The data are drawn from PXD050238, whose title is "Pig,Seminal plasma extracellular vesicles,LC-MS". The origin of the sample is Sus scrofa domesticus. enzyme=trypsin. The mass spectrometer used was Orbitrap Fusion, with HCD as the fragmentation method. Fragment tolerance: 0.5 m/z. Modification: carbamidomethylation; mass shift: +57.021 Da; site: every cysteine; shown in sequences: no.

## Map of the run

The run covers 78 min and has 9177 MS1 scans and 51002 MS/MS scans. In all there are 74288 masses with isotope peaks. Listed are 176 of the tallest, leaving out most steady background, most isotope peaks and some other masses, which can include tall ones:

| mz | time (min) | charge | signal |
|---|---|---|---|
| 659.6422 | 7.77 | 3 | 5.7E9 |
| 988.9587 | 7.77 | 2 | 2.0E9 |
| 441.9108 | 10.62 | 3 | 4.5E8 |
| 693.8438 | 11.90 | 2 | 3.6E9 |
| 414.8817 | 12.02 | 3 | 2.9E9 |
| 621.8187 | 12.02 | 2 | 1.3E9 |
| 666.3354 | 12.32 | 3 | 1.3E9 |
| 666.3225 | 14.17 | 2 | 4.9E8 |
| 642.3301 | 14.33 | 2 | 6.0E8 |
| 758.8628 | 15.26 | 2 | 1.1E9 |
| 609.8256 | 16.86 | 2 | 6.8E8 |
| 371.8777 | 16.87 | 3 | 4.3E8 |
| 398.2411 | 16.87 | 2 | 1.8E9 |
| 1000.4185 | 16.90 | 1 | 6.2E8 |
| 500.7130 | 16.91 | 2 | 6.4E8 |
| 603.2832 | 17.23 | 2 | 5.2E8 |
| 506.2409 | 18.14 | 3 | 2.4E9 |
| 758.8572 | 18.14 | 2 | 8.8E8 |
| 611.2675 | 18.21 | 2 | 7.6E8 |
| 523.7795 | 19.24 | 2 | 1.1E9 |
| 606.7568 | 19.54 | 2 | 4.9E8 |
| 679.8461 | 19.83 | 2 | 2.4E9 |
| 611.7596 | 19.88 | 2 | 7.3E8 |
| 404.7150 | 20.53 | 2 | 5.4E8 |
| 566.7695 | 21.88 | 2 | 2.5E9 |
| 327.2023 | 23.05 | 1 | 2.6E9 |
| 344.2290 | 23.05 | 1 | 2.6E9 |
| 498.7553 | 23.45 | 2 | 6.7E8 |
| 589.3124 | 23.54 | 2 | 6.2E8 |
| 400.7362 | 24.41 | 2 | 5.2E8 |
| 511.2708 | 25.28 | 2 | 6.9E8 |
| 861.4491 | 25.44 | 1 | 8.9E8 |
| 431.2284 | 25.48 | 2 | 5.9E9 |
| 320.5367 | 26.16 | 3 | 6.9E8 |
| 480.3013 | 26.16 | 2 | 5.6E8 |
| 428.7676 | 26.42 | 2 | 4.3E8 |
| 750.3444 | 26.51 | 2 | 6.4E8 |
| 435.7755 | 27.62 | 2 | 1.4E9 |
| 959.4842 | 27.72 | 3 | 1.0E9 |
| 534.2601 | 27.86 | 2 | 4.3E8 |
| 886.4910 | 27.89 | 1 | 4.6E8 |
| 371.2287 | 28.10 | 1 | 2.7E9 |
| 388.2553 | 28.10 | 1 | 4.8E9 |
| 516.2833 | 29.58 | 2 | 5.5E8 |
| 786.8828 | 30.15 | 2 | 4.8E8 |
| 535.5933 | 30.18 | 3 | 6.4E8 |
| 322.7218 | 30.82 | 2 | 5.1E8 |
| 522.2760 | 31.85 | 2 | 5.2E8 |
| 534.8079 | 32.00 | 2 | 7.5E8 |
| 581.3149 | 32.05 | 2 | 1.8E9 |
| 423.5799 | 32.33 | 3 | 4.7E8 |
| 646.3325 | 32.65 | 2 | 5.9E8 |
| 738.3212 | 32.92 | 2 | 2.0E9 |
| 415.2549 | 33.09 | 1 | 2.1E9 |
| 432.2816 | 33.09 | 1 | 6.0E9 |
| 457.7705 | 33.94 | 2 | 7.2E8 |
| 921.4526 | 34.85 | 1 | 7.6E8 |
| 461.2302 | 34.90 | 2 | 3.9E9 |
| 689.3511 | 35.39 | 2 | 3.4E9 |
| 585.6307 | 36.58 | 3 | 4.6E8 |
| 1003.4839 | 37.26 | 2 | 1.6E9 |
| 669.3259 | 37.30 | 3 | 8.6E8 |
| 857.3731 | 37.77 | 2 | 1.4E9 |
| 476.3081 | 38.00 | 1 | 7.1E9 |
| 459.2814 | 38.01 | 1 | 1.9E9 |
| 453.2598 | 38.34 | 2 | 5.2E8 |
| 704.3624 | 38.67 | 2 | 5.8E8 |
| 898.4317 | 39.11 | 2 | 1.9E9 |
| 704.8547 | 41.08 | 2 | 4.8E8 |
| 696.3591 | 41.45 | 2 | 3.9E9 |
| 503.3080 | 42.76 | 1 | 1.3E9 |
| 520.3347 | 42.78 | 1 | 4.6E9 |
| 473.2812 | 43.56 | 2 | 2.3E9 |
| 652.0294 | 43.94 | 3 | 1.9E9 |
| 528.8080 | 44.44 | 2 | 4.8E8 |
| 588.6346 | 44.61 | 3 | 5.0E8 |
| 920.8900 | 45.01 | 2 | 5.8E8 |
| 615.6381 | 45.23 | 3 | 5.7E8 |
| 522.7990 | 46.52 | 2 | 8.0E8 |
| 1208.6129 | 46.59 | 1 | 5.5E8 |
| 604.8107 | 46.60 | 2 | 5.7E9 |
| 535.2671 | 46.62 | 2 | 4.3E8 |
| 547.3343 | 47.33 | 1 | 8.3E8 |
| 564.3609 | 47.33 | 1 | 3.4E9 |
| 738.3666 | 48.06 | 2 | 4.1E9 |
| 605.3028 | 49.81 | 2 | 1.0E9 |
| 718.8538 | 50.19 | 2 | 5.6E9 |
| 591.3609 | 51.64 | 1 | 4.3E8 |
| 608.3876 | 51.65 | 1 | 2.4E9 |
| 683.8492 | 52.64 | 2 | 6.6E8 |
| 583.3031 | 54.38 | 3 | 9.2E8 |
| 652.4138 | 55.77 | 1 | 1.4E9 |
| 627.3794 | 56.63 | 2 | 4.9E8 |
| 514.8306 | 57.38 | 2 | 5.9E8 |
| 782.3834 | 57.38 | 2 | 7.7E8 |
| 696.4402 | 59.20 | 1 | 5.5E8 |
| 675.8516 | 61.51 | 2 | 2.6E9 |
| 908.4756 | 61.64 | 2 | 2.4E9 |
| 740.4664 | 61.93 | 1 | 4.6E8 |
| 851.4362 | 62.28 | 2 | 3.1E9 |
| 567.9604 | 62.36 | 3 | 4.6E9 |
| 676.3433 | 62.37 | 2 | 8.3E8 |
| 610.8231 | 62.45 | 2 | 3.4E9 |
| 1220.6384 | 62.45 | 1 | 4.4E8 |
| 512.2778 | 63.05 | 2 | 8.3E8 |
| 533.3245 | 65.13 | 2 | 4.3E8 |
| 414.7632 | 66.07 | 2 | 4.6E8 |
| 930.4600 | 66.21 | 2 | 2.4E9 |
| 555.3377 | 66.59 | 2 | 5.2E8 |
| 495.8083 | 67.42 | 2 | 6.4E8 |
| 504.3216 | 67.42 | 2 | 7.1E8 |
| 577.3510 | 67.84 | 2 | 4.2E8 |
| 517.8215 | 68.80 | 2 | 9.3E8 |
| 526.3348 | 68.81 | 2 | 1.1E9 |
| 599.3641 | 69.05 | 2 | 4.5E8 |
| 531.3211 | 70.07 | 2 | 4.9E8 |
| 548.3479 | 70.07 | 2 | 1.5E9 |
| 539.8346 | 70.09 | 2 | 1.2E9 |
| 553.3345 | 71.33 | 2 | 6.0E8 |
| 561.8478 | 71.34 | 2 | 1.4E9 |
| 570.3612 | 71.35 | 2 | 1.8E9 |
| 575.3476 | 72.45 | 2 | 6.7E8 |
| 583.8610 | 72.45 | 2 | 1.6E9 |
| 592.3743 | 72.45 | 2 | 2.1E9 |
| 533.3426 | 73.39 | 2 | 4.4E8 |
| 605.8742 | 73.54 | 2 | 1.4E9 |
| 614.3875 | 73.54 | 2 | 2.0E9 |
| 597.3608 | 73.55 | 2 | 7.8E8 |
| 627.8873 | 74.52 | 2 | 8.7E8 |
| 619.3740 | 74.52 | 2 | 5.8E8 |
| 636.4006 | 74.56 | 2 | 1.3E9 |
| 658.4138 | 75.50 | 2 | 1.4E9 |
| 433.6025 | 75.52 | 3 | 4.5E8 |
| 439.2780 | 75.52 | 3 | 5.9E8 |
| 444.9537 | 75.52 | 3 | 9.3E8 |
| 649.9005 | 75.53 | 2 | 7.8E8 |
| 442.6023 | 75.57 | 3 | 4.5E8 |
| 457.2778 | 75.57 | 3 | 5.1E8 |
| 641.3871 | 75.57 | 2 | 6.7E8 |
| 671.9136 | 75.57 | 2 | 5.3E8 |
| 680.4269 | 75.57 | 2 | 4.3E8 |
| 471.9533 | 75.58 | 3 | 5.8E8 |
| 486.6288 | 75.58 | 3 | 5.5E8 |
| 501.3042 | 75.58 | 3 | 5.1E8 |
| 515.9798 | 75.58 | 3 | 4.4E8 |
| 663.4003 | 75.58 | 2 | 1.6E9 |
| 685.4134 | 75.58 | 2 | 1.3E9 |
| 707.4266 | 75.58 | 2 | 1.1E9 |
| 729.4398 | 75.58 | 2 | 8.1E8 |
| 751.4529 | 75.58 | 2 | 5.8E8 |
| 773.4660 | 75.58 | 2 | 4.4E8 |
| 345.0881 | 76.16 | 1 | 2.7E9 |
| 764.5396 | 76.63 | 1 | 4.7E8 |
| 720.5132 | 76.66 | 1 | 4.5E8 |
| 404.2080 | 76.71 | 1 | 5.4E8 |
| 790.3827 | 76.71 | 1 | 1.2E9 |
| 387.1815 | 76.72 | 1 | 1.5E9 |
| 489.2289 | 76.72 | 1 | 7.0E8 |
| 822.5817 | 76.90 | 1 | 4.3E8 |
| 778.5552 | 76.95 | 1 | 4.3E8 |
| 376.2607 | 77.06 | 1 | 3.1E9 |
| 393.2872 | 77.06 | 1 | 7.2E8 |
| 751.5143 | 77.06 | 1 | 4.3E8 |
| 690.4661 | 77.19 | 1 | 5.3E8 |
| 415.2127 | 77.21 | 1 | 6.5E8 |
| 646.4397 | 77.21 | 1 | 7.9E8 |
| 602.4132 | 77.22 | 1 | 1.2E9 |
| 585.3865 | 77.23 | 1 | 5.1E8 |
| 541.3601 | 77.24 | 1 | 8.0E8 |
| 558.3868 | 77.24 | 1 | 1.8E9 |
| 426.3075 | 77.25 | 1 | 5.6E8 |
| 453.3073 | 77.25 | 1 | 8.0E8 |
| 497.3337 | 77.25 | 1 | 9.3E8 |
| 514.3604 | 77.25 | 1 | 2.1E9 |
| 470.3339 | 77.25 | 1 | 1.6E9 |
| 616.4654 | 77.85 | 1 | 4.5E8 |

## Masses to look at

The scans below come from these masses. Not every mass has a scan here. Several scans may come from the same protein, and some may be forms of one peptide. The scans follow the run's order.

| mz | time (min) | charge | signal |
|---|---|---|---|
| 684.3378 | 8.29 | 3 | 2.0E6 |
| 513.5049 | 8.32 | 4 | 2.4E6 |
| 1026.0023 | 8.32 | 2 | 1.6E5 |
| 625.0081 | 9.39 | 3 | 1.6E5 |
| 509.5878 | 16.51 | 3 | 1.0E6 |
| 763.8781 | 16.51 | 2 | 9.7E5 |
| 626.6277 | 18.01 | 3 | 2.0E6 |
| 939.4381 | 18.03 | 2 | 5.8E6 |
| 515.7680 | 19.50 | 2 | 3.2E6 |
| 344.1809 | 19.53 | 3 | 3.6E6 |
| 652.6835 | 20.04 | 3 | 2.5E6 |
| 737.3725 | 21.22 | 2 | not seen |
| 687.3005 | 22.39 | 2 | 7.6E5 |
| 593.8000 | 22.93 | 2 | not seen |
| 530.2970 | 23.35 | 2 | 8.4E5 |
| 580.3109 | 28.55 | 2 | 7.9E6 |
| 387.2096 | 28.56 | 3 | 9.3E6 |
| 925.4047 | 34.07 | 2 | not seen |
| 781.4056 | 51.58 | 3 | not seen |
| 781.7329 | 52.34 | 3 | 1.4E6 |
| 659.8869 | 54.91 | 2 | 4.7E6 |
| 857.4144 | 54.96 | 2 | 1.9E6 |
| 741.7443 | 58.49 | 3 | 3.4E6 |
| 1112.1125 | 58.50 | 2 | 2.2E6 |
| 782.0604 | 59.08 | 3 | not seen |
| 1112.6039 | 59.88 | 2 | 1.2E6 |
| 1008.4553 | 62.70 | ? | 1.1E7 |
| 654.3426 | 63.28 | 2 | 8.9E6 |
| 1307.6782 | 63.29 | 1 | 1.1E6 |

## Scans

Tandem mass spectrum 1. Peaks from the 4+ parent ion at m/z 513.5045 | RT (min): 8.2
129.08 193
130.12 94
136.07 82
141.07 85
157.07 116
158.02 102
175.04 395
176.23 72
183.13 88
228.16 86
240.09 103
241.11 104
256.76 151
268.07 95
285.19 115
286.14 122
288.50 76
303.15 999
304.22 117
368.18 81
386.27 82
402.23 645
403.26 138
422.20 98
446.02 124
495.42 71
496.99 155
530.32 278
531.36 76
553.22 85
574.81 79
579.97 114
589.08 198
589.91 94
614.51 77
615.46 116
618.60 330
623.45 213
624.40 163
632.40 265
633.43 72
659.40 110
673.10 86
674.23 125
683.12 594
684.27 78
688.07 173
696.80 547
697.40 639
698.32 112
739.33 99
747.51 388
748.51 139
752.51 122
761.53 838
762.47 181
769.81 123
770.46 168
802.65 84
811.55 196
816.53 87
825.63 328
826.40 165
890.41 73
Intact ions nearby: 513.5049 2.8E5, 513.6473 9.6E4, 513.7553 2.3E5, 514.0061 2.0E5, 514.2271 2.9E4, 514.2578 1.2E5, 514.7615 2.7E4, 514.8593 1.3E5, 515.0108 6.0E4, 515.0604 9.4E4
Fragment matches:
129.08	a1
136.07	immonium Y
157.07	y1-H2O
175.04	y1
228.16	y2-H2O
268.07	b2-NH3
285.19	b2
286.14	y3-NH3
303.15	y3
368.18	b3-H2O
386.27	b3
402.23	y4
403.26	y4 13C
530.32	y5 or y10(2+)
589.08	b10(2+)
623.45	b11-H2O(2+)
632.40	b11(2+) or y17(3+)
659.40	y6
696.80	b12(2+)
752.51	b13-H2O(2+)
761.53	b13(2+)
770.46	y7-H2O
816.53	b14-H2O(2+)
825.63	b14(2+)
Call: RQTEGTYRPSSEEQVGAR 0.99
Protein: Crumbs cell polarity complex component 3 (CRB3, A0A4X1VQQ4)

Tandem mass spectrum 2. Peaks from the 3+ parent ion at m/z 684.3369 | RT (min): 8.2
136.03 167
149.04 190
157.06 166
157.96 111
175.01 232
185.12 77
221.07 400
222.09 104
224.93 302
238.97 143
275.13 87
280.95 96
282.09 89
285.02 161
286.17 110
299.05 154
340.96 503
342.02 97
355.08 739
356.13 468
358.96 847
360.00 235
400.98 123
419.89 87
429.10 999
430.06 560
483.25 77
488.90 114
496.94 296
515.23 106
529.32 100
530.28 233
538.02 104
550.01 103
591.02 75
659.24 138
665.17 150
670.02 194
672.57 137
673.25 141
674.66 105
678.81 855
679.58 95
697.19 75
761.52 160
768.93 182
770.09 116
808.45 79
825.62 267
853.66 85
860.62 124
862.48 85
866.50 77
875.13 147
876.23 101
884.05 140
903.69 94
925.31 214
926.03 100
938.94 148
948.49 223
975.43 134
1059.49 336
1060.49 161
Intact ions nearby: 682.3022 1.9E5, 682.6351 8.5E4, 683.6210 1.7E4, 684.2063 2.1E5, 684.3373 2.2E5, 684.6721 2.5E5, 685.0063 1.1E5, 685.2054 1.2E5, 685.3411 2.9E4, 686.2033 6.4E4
Same neutral mass as scan 1, at another charge and at about the same time. Recurring here: that scan's b2, b12(2+), b13(2+), b14(2+), y1 and y6.
Fragment matches:
136.03	immonium Y
157.06	y1-H2O
175.01	y1
285.02	b2
496.94	b8(2+)
515.23	b4
530.28	y5 or y10(2+)
659.24	y6
673.25	b6
697.19	b12(2+)
761.52	b13(2+)
768.93	y14(2+)
808.45	a7
825.62	b14(2+)
884.05	y16(2+)
903.69	b16(2+)
938.94	b17(2+) or y17-H2O(2+)
975.43	b8-NH3
1059.49	y10
1060.49	y10 13C
Call: RQTEGTYRPSSEEQVGAR 0.99
Protein: Crumbs cell polarity complex component 3 (CRB3, A0A4X1VQQ4)

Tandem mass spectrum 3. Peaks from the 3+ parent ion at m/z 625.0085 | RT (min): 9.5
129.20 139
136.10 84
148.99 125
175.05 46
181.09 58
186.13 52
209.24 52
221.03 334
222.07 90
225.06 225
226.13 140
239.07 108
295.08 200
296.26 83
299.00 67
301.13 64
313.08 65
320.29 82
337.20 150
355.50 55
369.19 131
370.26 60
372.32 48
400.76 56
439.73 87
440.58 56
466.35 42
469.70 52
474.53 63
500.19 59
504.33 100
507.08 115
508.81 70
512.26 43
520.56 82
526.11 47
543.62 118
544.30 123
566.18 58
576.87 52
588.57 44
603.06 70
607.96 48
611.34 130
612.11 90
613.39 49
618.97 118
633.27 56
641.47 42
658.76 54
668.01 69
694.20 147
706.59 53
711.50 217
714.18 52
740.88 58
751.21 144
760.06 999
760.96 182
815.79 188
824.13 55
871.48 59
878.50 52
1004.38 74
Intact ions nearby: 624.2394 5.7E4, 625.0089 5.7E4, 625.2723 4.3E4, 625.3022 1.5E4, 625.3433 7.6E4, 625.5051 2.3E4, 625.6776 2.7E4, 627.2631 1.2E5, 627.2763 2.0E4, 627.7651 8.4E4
Fragment matches:
175.05	y1
337.20	b3-H2O
369.19	y3
439.73	y7(2+) or y11-H2O(3+)
618.97	precursor-H2O(3+)
668.01	y11(2+)
711.50	y12(2+)
760.06	y13(2+)
824.13	y14(2+)
878.50	y7
Call: EPQPSLSQKPQQRPPR 0.99
Protein: Sphingosine kinase 1 (SPHK1, A0A4X1UWV5)

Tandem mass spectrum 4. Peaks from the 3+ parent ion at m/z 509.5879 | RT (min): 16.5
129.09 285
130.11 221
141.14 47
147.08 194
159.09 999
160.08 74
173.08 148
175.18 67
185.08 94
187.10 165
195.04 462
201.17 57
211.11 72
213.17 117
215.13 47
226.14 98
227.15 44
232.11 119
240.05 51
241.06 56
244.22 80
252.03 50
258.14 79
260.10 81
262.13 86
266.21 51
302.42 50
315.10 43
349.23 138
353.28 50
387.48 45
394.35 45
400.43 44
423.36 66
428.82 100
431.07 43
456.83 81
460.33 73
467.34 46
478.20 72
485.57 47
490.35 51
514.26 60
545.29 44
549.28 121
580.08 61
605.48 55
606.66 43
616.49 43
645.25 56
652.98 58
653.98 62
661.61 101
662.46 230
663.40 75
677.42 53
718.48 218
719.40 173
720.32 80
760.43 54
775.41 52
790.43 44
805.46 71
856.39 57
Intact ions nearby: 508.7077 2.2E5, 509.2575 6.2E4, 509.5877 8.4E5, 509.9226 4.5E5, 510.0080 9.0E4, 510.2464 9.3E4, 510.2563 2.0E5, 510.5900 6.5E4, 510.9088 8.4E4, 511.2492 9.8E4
Fragment matches:
129.09	y1-H2O
147.08	y1
159.09	a2
187.10	b2
244.22	y2-H2O
262.13	y2
315.10	b3
349.23	y3
428.82	y8(2+)
478.20	y4
549.28	y5
662.46	y6
663.40	y6 13C
790.43	b7-H2O
856.39	y8
Call: SVQELNHGLAESDK 0.99
Protein: Clarin 3 (CLRN3, A0A4X1V544)

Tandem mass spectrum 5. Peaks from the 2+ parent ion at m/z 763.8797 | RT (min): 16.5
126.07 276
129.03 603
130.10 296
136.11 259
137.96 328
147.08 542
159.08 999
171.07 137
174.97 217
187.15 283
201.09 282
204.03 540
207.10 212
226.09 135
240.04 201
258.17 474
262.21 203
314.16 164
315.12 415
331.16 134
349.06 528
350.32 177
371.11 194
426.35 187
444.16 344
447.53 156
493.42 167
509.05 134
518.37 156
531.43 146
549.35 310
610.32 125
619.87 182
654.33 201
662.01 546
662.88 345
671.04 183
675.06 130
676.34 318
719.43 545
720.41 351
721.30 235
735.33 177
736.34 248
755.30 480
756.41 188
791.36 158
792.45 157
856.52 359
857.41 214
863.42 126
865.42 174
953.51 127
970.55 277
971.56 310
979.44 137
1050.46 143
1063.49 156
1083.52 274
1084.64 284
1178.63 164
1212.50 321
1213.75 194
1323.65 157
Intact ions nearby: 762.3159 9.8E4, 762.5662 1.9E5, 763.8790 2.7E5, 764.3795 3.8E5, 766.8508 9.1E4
Same neutral mass as scan 4, in a different charge state and at about the same time. Recurring here: scan 4's b2, b3, y1, y2, y3, y5 and y8.
Fragment matches:
129.03	y1-H2O
147.08	y1
159.08	a2
187.15	b2
262.21	y2
315.12	b3
331.16	y3-H2O
349.06	y3
426.35	b4-H2O
444.16	b4
549.35	y5
654.33	b6-NH3
662.01	y6 or y12-H2O(2+)
671.04	y12(2+) or b6
719.43	y7
755.30	precursor-H2O(2+)
791.36	b7-NH3
856.52	y8
857.41	y8 13C
865.42	b8
970.55	y9
1083.52	y10
1178.63	b11
1212.50	y11
1323.65	y12-NH3
Call: SVQELNHGLAESDK 0.99
Protein: Clarin 3 (CLRN3, A0A4X1V544)

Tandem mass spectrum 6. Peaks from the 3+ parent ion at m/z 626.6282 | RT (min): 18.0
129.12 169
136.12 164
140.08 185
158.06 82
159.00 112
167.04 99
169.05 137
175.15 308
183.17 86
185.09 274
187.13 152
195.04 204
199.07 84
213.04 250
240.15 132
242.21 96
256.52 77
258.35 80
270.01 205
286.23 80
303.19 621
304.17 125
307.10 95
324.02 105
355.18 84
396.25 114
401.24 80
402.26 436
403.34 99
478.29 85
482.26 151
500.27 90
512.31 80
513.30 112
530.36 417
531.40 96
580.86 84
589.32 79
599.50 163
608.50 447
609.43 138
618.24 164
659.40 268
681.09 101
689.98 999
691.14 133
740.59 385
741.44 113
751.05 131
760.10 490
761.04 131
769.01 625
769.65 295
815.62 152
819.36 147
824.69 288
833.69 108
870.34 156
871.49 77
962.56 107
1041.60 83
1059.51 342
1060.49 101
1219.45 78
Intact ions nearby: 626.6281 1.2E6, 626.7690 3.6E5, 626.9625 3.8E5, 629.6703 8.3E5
Compared with scan 2, this peptide measures about 173.13 Da lighter. Shared peaks include that scan's y1, y6, y10 and y14(2+). Shifted by that mass: scan 2's b6 to 500.27 (b5 here).
Fragment matches:
136.12	immonium Y
158.06	y1-NH3
175.15	y1
185.09	a2
195.04	b2-H2O
213.04	b2
303.19	y3
402.26	y4
403.34	y4 13C
500.27	b5
512.31	y5-H2O
513.30	y5-NH3 or y14(3+)
530.36	y5
531.40	y5 13C
599.50	y11-H2O(2+)
608.50	y11(2+)
659.40	y6
689.98	y12(2+)
740.59	y13(2+)
760.10	y14-H2O(2+)
769.01	y14(2+)
819.36	b7
833.69	y15(2+)
962.56	y9
1059.51	y10
1060.49	y10 13C
1219.45	b11
Call: (-17.03)-QTEGTYRPSSEEQVGAR 0.99
Protein: Crumbs cell polarity complex component 3 (CRB3, A0A4X1VQQ4)

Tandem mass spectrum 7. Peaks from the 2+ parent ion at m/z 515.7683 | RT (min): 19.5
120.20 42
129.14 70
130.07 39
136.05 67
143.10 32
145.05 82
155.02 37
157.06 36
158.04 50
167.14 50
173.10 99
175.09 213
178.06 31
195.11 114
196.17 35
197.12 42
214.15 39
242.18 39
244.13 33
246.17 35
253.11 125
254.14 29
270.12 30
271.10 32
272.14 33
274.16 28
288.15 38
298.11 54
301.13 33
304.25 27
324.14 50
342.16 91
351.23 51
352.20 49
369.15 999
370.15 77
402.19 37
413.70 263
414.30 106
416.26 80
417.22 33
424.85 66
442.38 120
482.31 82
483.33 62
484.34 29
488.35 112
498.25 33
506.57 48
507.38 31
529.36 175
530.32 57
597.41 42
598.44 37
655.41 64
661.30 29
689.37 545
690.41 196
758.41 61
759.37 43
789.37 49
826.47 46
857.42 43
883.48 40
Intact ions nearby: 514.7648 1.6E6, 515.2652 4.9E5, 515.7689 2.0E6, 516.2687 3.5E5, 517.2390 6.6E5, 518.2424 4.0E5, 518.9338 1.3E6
Fragment matches:
157.06	y1-H2O
175.09	y1
288.15	y2
324.14	b3-H2O
342.16	b3
413.70	y6(2+)
416.26	y3
442.38	y7(2+)
529.36	y4
530.32	y4 13C
689.37	y5
690.41	y5 13C
826.47	y6
883.48	y7
Call: FGHCIQLR 0.99
Protein: Uncharacterized protein (A0A8D0I983)

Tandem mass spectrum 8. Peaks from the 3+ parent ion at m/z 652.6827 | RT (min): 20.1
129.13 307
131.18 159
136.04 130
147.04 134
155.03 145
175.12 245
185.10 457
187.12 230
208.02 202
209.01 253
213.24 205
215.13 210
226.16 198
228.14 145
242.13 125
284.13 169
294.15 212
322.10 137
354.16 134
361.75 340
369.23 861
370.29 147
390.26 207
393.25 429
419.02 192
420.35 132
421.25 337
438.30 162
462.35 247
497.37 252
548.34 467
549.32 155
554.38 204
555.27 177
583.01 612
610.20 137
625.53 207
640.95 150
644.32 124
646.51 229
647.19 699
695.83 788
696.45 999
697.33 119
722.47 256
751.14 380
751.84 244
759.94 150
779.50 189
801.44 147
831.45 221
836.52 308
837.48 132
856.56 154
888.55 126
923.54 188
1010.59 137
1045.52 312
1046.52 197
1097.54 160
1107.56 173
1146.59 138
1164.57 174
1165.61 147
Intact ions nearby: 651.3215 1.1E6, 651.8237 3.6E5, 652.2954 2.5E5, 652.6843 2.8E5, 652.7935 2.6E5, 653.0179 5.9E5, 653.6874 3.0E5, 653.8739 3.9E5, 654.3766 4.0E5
Fragment matches:
175.12	y1
185.10	y3(2+)
226.16	b2
361.75	y7(2+)
369.23	y3
370.29	y3 13C
390.26	y8(2+)
420.35	b4-H2O
421.25	b4-NH3
438.30	b4
462.35	y10(2+)
497.37	y4
548.34	b5-H2O
554.38	y12(2+)
583.01	y13(2+)
610.20	y19(3+)
625.53	y6
695.83	y15(2+)
722.47	y7
759.94	y16(2+)
779.50	y8
831.45	b8-H2O
836.52	y9
837.48	y9 13C
923.54	y10
1010.59	y11
1107.56	y12
1146.59	y13-H2O
1164.57	y13
1165.61	y13 13C
Call: QPLVQPEGPSSGGPGAKPPR 0.99
Protein: RALBP1 associated Eps domain containing 2 (A0A8D1NKY6)

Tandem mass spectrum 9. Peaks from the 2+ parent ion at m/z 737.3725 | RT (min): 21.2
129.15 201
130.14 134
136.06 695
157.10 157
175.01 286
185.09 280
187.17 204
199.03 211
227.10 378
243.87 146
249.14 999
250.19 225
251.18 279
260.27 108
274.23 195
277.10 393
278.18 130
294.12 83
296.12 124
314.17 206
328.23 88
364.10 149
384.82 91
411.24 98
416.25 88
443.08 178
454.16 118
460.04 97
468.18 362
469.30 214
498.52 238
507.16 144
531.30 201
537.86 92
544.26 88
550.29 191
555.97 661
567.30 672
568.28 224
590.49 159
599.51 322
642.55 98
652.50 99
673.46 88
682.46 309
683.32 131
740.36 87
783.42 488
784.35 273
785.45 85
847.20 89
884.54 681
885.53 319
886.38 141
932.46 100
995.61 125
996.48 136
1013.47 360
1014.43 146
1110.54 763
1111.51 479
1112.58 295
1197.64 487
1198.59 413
Fragment matches:
136.06	immonium Y
157.10	y1-H2O
175.01	y1
249.14	a2
274.23	y2
277.10	b2
364.10	b3
411.24	y3
443.08	b4-H2O or y8(2+)
468.18	y4
507.16	y9(2+)
550.29	y5-NH3
555.97	y10(2+)
567.30	y5
568.28	y5 13C
590.49	b5 or y11-H2O(2+)
599.51	y11(2+)
682.46	y6
683.32	y6 13C
783.42	y7
784.35	y7 13C
884.54	y8
885.53	y8 13C
996.48	y9-NH3
1013.47	y9
1014.43	y9 13C
1110.54	y10
1111.51	y10 13C
1197.64	y11
1198.59	y11 13C
Call: IYSPETTDVGHVR 0.99
Protein: Uncharacterized protein (A0A8D0I983)

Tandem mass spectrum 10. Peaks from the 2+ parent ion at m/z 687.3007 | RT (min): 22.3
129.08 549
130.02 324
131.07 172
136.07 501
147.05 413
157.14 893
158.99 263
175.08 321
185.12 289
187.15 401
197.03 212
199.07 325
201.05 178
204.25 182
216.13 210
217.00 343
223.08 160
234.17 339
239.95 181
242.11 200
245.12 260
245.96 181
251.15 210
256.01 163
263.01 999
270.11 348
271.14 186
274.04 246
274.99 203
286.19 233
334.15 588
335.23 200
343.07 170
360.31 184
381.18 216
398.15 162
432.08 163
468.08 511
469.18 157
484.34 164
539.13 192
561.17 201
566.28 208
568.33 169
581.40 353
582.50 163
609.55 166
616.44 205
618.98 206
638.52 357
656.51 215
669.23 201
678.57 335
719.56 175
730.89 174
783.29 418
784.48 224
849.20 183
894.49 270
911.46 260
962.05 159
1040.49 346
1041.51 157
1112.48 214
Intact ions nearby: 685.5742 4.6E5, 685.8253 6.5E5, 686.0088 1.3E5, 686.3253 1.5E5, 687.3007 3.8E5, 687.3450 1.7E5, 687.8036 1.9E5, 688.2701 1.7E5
Fragment matches:
129.08	y1-H2O
147.05	y1
216.13	y2-H2O
234.17	y2
245.12	b2-H2O
263.01	b2
334.15	b3
381.18	y3
468.08	y4
469.18	y4 13C
581.40	y5
582.50	y5 13C
678.57	precursor-H2O(2+)
783.29	y7
784.48	y7 13C
894.49	y8-NH3
911.46	y8
1040.49	y9
1041.51	y9 13C
Call: M(+15.99)N(+0.98)AEQSDLSFSK 0.99
Protein: Beta-2-microglobulin (B2M, Q07717)

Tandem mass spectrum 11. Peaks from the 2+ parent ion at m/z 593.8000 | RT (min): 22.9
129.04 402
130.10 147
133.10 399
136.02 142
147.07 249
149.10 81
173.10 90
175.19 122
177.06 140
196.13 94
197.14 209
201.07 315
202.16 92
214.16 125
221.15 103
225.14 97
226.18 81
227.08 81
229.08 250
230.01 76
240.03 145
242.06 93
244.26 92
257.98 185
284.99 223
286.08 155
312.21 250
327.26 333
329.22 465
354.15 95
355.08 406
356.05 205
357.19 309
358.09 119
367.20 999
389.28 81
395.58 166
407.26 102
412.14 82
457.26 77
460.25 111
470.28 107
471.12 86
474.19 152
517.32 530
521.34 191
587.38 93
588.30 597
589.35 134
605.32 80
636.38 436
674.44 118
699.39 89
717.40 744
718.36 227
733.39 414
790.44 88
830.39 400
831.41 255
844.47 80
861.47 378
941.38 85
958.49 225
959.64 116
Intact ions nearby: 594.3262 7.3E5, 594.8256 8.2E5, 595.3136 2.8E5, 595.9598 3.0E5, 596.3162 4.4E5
Fragment matches:
175.19	y1
201.07	a2
214.16	y2-H2O
229.08	b2
312.21	y3-NH3
329.22	y3 or a3
357.19	b3
460.25	y4
470.28	b4
517.32	y5
588.30	y6
589.35	y6 13C
699.39	a7 or y7-H2O
717.40	y7
718.36	y7 13C
830.39	y8
831.41	y8 13C
958.49	y9
959.64	y9 13C
Call: VEQIEAGMPGR 0.99
Protein: Thioredoxin reductase 1, cytoplasmic (A0A8D0MNU5)

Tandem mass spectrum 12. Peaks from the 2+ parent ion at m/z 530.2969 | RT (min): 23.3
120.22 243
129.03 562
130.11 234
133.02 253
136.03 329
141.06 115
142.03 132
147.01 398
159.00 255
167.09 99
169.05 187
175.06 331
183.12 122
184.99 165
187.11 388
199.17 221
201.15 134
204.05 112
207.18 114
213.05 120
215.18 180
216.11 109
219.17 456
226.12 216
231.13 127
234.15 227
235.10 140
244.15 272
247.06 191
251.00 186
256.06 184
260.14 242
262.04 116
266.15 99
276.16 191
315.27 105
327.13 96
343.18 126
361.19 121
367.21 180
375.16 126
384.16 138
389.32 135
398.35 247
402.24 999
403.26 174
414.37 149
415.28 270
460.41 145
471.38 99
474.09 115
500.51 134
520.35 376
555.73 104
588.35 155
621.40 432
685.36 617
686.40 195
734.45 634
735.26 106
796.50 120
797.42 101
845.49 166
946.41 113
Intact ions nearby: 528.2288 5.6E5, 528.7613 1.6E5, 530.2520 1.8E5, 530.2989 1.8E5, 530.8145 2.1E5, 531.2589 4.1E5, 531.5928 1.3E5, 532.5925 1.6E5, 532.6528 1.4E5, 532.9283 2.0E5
Fragment matches:
129.03	y1-H2O
147.01	y1
219.17	a2
234.15	y2
247.06	b2
343.18	y7(2+)
375.16	b3
384.16	y4-H2O
402.24	y4
403.26	y4 13C
588.35	y6
685.36	y7
686.40	y7 13C
Call: VFQPSVPASK 0.99
Protein: RALBP1 associated Eps domain containing 2 (A0A8D1NKY6)

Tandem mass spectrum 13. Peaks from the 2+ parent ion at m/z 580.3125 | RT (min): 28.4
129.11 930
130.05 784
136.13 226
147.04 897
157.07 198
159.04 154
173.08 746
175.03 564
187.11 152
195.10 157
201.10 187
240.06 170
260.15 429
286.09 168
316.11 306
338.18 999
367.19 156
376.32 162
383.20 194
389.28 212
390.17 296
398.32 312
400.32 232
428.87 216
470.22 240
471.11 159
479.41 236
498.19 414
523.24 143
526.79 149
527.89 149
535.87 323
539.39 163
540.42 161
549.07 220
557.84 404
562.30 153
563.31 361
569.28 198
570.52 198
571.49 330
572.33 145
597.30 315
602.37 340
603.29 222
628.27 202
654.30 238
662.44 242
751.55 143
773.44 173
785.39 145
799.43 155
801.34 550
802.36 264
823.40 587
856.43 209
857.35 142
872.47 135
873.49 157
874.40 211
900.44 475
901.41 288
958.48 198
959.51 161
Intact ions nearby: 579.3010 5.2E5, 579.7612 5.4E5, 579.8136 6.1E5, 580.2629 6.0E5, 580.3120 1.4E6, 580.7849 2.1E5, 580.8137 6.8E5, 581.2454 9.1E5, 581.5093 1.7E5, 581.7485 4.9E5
Fragment matches:
129.11	y1-H2O
147.04	y1
175.03	a2
260.15	y2
286.09	b3-H2O
400.32	y7(2+)
428.87	y8(2+)
470.22	a5 or y9-H2O(2+)
479.41	y9(2+)
498.19	b5
563.31	y5
569.28	a6
571.49	precursor-H2O(2+)
597.30	b6
654.30	b7
662.44	y6
799.43	y7
801.34	b8
802.36	b8 13C
856.43	y8
857.35	y8 13C
872.47	a9
900.44	b9
901.41	b9 13C
Call: DSTGHVGFVIK 0.99
Protein: PDZ domain-containing protein (A0A8D0UY02)

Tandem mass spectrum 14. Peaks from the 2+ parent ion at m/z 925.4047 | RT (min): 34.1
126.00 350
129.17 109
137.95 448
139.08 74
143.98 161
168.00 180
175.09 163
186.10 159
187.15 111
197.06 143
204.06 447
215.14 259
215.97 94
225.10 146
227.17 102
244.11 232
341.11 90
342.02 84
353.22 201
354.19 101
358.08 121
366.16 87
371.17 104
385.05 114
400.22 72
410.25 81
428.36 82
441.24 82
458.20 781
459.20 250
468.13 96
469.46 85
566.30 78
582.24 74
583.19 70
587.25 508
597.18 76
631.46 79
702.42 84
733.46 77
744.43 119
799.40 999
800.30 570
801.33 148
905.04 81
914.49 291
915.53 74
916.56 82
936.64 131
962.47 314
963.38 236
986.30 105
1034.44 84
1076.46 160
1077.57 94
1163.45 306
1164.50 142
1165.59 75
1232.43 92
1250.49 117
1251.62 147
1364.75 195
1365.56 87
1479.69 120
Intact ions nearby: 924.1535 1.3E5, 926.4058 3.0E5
Fragment matches:
175.09	y1
215.14	a2
225.10	b2-H2O
353.22	b3-H2O
371.17	b3
441.24	y3-NH3
458.20	y3
459.20	y3 13C
468.13	b4-H2O
582.24	b5-H2O
587.25	y4
702.42	y5
799.40	y6
800.30	y6 13C
916.56	precursor-H2O(2+)
962.47	y7
963.38	y7 13C
1034.44	b9-NH3
1076.46	y8
1077.57	y8 13C
1163.45	y9
1164.50	y9 13C
1250.49	y10
1479.69	y12
Call: ELQDNSSNYPDEPWR 0.99
Protein: RALBP1 associated Eps domain containing 2 (A0A8D1NKY6)

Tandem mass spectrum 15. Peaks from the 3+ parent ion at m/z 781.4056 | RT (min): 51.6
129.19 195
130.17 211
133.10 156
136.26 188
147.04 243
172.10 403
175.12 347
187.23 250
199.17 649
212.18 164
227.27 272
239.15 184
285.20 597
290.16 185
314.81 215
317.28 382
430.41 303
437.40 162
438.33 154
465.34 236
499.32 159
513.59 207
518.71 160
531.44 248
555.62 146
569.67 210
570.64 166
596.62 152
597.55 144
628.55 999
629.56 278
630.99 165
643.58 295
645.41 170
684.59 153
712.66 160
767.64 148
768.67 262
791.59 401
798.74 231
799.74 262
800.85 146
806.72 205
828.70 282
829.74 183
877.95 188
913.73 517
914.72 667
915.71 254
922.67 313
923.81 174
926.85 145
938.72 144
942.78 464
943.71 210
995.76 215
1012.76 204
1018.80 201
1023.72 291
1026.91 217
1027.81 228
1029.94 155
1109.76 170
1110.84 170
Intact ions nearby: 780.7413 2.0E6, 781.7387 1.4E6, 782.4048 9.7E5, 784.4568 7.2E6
Fragment matches:
129.19	y1-H2O
130.17	y1-NH3
136.26	immonium Y
147.04	y1
172.10	b2
285.20	b3
317.28	y3
430.41	y4
499.32	b5
643.58	y6
828.70	y8
829.74	y8 13C
913.73	b8 or y16-H2O(2+)
922.67	y16(2+)
942.78	y9
943.71	y9 13C
1012.76	b9
1029.94	y18(2+)
Call: NGLLTNHYVCEVNGQNVIGLK 0.99
Protein: PDZ domain-containing protein (A0A8D0UY02)

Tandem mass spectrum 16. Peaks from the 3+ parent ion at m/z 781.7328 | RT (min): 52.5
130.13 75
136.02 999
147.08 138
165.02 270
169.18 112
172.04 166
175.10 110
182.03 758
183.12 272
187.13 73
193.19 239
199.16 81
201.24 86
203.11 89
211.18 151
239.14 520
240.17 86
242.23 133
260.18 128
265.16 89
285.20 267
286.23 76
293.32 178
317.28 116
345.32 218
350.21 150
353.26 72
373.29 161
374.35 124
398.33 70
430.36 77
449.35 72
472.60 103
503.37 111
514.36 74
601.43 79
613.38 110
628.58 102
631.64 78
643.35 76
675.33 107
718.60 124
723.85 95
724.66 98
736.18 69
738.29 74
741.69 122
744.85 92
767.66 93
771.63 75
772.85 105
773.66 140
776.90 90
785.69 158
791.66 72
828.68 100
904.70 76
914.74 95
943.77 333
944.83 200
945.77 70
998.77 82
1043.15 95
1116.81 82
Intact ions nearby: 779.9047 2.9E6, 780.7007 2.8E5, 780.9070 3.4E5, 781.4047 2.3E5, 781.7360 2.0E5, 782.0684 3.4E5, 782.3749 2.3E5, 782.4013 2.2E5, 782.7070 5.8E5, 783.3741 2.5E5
Against scan 15, this peptide measures about 0.98 Da heavier. Recurring here: scan 15's b2, b3, y1, y3, y4 and y6.
Fragment matches:
130.13	y1-NH3
136.02	immonium Y
147.08	y1
172.04	b2
242.23	y2-H2O
260.18	y2
265.16	y5(2+)
285.20	b3
317.28	y3
398.33	b4
430.36	y4
613.38	b6
643.35	y6
771.63	y7
943.77	y9
944.83	y9 13C
Call: NGLLTNHYVCEVN(+0.98)GQNVIGLK 0.95
Protein: PDZ domain-containing protein (A0A8D0UY02)

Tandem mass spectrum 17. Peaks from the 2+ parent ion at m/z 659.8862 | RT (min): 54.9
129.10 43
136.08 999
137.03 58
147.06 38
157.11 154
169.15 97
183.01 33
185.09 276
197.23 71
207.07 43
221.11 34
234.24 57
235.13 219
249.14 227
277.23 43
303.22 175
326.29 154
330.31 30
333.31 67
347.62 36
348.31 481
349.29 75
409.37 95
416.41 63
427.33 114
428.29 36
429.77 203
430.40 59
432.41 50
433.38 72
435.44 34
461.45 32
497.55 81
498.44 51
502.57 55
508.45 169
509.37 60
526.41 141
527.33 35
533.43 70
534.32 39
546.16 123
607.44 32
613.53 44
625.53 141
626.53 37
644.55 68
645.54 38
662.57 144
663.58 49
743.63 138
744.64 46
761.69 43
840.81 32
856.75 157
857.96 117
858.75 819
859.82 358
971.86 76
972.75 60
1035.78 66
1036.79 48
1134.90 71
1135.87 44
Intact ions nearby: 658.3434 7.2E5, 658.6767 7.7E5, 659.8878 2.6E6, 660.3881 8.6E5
Fragment matches:
136.08	immonium Y
157.11	a2
185.09	b2
234.24	y2
330.31	b3-H2O
333.31	y3
348.31	b3
429.77	y8(2+)
432.41	y4
433.38	a4
461.45	b4
533.43	y5
644.55	y6-H2O
662.57	y6
663.58	y6 13C
743.63	y7-H2O
761.69	y7
858.75	y8
859.82	y8 13C
971.86	y9
972.75	y9 13C
1134.90	y10
1135.87	y10 13C
Call: LAYLPVETVVSK 0.99
Protein: Sphingosine kinase 1 (SPHK1, A0A4X1UWV5)

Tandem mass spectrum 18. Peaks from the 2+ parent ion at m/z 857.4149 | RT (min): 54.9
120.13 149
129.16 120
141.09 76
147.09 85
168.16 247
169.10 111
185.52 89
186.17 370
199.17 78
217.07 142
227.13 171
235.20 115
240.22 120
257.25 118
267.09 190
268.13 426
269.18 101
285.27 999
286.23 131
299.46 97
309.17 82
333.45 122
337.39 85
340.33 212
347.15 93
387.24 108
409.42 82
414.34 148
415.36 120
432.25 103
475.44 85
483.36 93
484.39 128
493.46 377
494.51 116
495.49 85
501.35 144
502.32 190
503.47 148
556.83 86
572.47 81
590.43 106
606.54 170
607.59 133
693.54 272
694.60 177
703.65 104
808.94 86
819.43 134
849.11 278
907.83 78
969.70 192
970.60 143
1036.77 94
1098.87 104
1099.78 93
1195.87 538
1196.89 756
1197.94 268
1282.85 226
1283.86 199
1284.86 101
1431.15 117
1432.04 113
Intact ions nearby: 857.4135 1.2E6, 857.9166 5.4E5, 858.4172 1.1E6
Fragment matches:
186.17	b2
285.27	b3
333.45	y3
414.34	b4-H2O
475.44	y4-H2O
493.46	y4
494.51	y4 13C
606.54	y5
693.54	y6
969.70	y8
970.60	y8 13C
1098.87	y9
1195.87	y10
1282.85	y11
1283.86	y11 13C
Call: QGVFSPELYSICGEK 0.99
Protein: Uncharacterized protein (A0A8D0I983)

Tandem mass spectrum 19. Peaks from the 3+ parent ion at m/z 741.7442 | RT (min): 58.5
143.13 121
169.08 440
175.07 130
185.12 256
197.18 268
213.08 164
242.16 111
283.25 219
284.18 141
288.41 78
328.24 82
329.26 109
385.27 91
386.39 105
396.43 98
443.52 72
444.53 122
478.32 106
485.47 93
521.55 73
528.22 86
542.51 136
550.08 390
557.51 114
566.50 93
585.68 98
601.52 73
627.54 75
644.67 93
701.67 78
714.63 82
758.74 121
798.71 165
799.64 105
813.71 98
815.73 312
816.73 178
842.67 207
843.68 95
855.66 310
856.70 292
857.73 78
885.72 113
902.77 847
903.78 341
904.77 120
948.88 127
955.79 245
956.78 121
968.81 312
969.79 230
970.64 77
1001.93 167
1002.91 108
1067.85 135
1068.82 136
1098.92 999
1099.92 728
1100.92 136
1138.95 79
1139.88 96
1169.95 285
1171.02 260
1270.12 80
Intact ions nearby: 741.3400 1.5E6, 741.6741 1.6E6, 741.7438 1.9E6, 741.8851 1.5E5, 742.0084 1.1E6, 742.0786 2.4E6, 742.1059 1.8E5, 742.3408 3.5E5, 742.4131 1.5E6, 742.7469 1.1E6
Fragment matches:
288.41	y2
386.39	b5
444.53	y4
528.22	b12(2+)
542.51	b7-H2O
550.08	y11(2+)
557.51	y5
585.68	y12(2+)
627.54	y6-NH3
644.67	y6
714.63	b9
758.74	y7
798.71	y8-NH3
799.64	y8-NH3 13C
815.73	y8
816.73	y8 13C
842.67	b10
843.68	b10 13C
885.72	y9-NH3
902.77	y9
903.78	y9 13C
955.79	b11
956.78	b11 13C
968.81	b22(2+)
1001.93	y10
1002.91	y10 13C
1067.85	y23-H2O(2+)
1098.92	y11
1099.92	y11 13C
1169.95	y12
1171.02	y12 13C
Call: AAVSGSSPGQLVAPVSGNSLGVLR 0.99
Protein: PDZ domain-containing protein (A0A8D0UY02)

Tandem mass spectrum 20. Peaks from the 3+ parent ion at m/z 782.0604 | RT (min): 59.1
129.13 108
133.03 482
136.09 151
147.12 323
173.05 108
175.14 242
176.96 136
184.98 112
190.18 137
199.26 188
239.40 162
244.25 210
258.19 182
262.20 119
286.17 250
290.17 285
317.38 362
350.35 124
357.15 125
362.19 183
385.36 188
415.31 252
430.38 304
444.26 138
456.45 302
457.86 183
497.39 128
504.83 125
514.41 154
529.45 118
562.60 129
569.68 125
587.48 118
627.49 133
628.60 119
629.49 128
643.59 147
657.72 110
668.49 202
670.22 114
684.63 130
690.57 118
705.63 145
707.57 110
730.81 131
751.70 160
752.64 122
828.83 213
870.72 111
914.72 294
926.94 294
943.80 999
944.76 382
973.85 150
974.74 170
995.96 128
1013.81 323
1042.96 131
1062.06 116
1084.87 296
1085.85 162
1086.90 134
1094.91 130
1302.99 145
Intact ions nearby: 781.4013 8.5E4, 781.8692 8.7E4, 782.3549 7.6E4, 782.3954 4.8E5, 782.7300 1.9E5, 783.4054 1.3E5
Against scan 16, the neutral mass is about 0.98 Da heavier. The peaks in common include scan 16's y1, y3, y4, y6 and y9.
Fragment matches:
136.09	immonium Y
147.12	y1
286.17	b3
317.38	y3
430.38	y4
457.86	b8(2+)
529.45	y5
587.48	b10(2+)
643.59	y6
751.70	b7
828.83	y8
914.72	b8
943.80	y9
944.76	y9 13C
973.85	y17(2+)
1013.81	b9
1042.96	y10 or b19(2+)
Call: N(+0.98)GLLTNHYVCEVN(+0.98)GQNVIGLK 0.95
Protein: PDZ domain-containing protein (A0A8D0UY02)

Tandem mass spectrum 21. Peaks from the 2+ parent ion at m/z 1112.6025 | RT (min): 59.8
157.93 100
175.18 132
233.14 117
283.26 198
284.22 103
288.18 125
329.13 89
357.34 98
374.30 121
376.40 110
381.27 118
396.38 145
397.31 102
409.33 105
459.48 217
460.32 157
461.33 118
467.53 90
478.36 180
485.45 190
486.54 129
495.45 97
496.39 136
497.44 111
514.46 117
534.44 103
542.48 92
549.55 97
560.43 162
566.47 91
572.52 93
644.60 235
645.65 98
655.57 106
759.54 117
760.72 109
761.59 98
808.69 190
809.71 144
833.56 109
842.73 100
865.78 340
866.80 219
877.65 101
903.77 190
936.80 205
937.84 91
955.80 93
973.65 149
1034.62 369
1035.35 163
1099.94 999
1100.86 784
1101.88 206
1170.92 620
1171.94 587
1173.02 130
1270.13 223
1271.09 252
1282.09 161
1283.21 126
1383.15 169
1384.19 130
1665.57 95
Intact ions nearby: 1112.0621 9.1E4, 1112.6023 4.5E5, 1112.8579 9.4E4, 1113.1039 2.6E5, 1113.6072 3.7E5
Compared with scan 19, this peptide measures about 0.98 Da heavier. Recurring here: scan 19's b10, b11 and y6.
Fragment matches:
175.18	y1
542.48	b7-H2O
560.43	b7
644.60	y6
645.65	y6 13C
759.54	y7
842.73	b10
903.77	y9
955.80	b11
1099.94	y11
1100.86	y11 13C
1170.92	y12
1270.13	y13
1383.15	y14
1384.19	y14 13C
Call: AAVSGSSPGQLVAPVSGN(+0.98)SLGVLR 0.85
Protein: PDZ domain-containing protein (A0A8D0UY02)

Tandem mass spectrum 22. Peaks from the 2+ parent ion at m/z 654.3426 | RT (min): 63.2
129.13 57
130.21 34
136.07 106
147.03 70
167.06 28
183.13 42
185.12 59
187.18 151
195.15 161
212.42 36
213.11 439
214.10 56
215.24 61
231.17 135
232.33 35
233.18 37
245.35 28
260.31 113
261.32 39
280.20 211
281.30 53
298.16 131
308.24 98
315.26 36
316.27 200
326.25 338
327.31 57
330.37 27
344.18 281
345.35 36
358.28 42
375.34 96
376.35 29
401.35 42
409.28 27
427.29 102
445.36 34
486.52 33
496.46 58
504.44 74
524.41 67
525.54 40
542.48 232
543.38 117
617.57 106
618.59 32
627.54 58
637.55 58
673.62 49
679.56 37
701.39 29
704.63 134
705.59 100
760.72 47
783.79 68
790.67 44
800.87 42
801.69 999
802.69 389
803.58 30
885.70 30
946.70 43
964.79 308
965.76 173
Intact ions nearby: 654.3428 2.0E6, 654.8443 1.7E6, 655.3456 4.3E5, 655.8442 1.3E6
Fragment matches:
136.07	immonium Y
213.11	b2-H2O
231.17	b2
260.31	y2
316.27	a3
326.25	b3-H2O
344.18	b3
358.28	y3-NH3
375.34	y3
376.35	y3 13C
504.44	y4
617.57	y5
618.59	y5 13C
704.63	y6
801.69	y7
802.69	y7 13C
946.70	y8-H2O
964.79	y8
965.76	y8 13C
Call: (+42.01)-STLYPSLEDLK 0.99
Protein: PDZ domain-containing protein (A0A8D0UY02)

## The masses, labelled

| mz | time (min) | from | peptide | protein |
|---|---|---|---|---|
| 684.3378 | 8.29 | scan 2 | RQTEGTYRPSSEEQVGAR | CRB3 |
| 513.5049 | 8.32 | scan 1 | RQTEGTYRPSSEEQVGAR | CRB3 |
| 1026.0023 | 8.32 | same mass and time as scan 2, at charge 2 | RQTEGTYRPSSEEQVGAR | CRB3 |
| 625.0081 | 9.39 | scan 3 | EPQPSLSQKPQQRPPR | SPHK1 |
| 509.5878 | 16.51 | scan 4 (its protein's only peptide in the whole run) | SVQELNHGLAESDK | CLRN3 (rests on one peptide) |
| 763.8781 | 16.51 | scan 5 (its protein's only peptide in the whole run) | SVQELNHGLAESDK | CLRN3 (rests on one peptide) |
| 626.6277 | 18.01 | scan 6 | (-17.03)-QTEGTYRPSSEEQVGAR | CRB3 |
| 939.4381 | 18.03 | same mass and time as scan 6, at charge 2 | (-17.03)-QTEGTYRPSSEEQVGAR | CRB3 |
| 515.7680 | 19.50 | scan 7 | FGHCIQLR | Uncharacterized protein (A0A8D0I983) |
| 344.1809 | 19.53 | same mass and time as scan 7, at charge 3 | FGHCIQLR | Uncharacterized protein (A0A8D0I983) |
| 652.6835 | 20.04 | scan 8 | QPLVQPEGPSSGGPGAKPPR | RALBP1 associated Eps domain containing 2 (A0A8D1NKY6) |
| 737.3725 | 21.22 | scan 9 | IYSPETTDVGHVR | Uncharacterized protein (A0A8D0I983) |
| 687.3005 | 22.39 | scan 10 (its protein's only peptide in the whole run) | M(+15.99)N(+0.98)AEQSDLSFSK | B2M (rests on one peptide) |
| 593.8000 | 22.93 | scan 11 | VEQIEAGMPGR | Thioredoxin reductase 1, cytoplasmic (A0A8D0MNU5) |
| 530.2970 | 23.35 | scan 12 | VFQPSVPASK | RALBP1 associated Eps domain containing 2 (A0A8D1NKY6) |
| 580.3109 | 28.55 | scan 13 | DSTGHVGFVIK | PDZ domain-containing protein (A0A8D0UY02) |
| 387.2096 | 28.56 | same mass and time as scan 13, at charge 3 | DSTGHVGFVIK | PDZ domain-containing protein (A0A8D0UY02) |
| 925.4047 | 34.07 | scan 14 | ELQDNSSNYPDEPWR | RALBP1 associated Eps domain containing 2 (A0A8D1NKY6) |
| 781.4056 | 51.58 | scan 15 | NGLLTNHYVCEVNGQNVIGLK | PDZ domain-containing protein (A0A8D0UY02) |
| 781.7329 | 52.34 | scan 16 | NGLLTNHYVCEVN(+0.98)GQNVIGLK | PDZ domain-containing protein (A0A8D0UY02) |
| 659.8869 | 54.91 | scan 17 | LAYLPVETVVSK | SPHK1 |
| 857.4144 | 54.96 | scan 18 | QGVFSPELYSICGEK | Uncharacterized protein (A0A8D0I983) |
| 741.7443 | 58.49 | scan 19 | AAVSGSSPGQLVAPVSGNSLGVLR | PDZ domain-containing protein (A0A8D0UY02) |
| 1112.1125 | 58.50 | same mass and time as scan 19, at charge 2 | AAVSGSSPGQLVAPVSGNSLGVLR | PDZ domain-containing protein (A0A8D0UY02) |
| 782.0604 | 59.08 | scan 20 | N(+0.98)GLLTNHYVCEVN(+0.98)GQNVIGLK | PDZ domain-containing protein (A0A8D0UY02) |
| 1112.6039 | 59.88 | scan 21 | AAVSGSSPGQLVAPVSGN(+0.98)SLGVLR | PDZ domain-containing protein (A0A8D0UY02) |
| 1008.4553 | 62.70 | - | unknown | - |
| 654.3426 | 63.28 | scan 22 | (+42.01)-STLYPSLEDLK | PDZ domain-containing protein (A0A8D0UY02) |
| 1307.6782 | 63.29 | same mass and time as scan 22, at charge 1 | (+42.01)-STLYPSLEDLK | PDZ domain-containing protein (A0A8D0UY02) |

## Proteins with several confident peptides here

- Scans 1, 2 and 6: 2 peptides of Crumbs cell polarity complex component 3 (CRB3, A0A4X1VQQ4). These scans cover residues 87-104 of its 120 residues.
- Scans 3 and 17: 2 peptides of Sphingosine kinase 1 (SPHK1, A0A4X1UWV5). These scans cover residues 501-512 and 667-682 of its 694 residues.
- Scans 7, 9 and 18: 3 peptides of Uncharacterized protein (A0A8D0I983). These scans cover residues 308-322, 543-550 and 601-613 of its 748 residues.
- Scans 8, 12 and 14: 3 peptides of RALBP1 associated Eps domain containing 2 (A0A8D1NKY6). These scans cover residues 218-237, 251-265 and 483-492 of its 644 residues.
- Scans 13, 15, 16, 19, 20, 21 and 22: 4 peptides of PDZ domain-containing protein (A0A8D0UY02). These scans cover residues 2-12, 75-98, 197-207 and 223-243 of its 291 residues.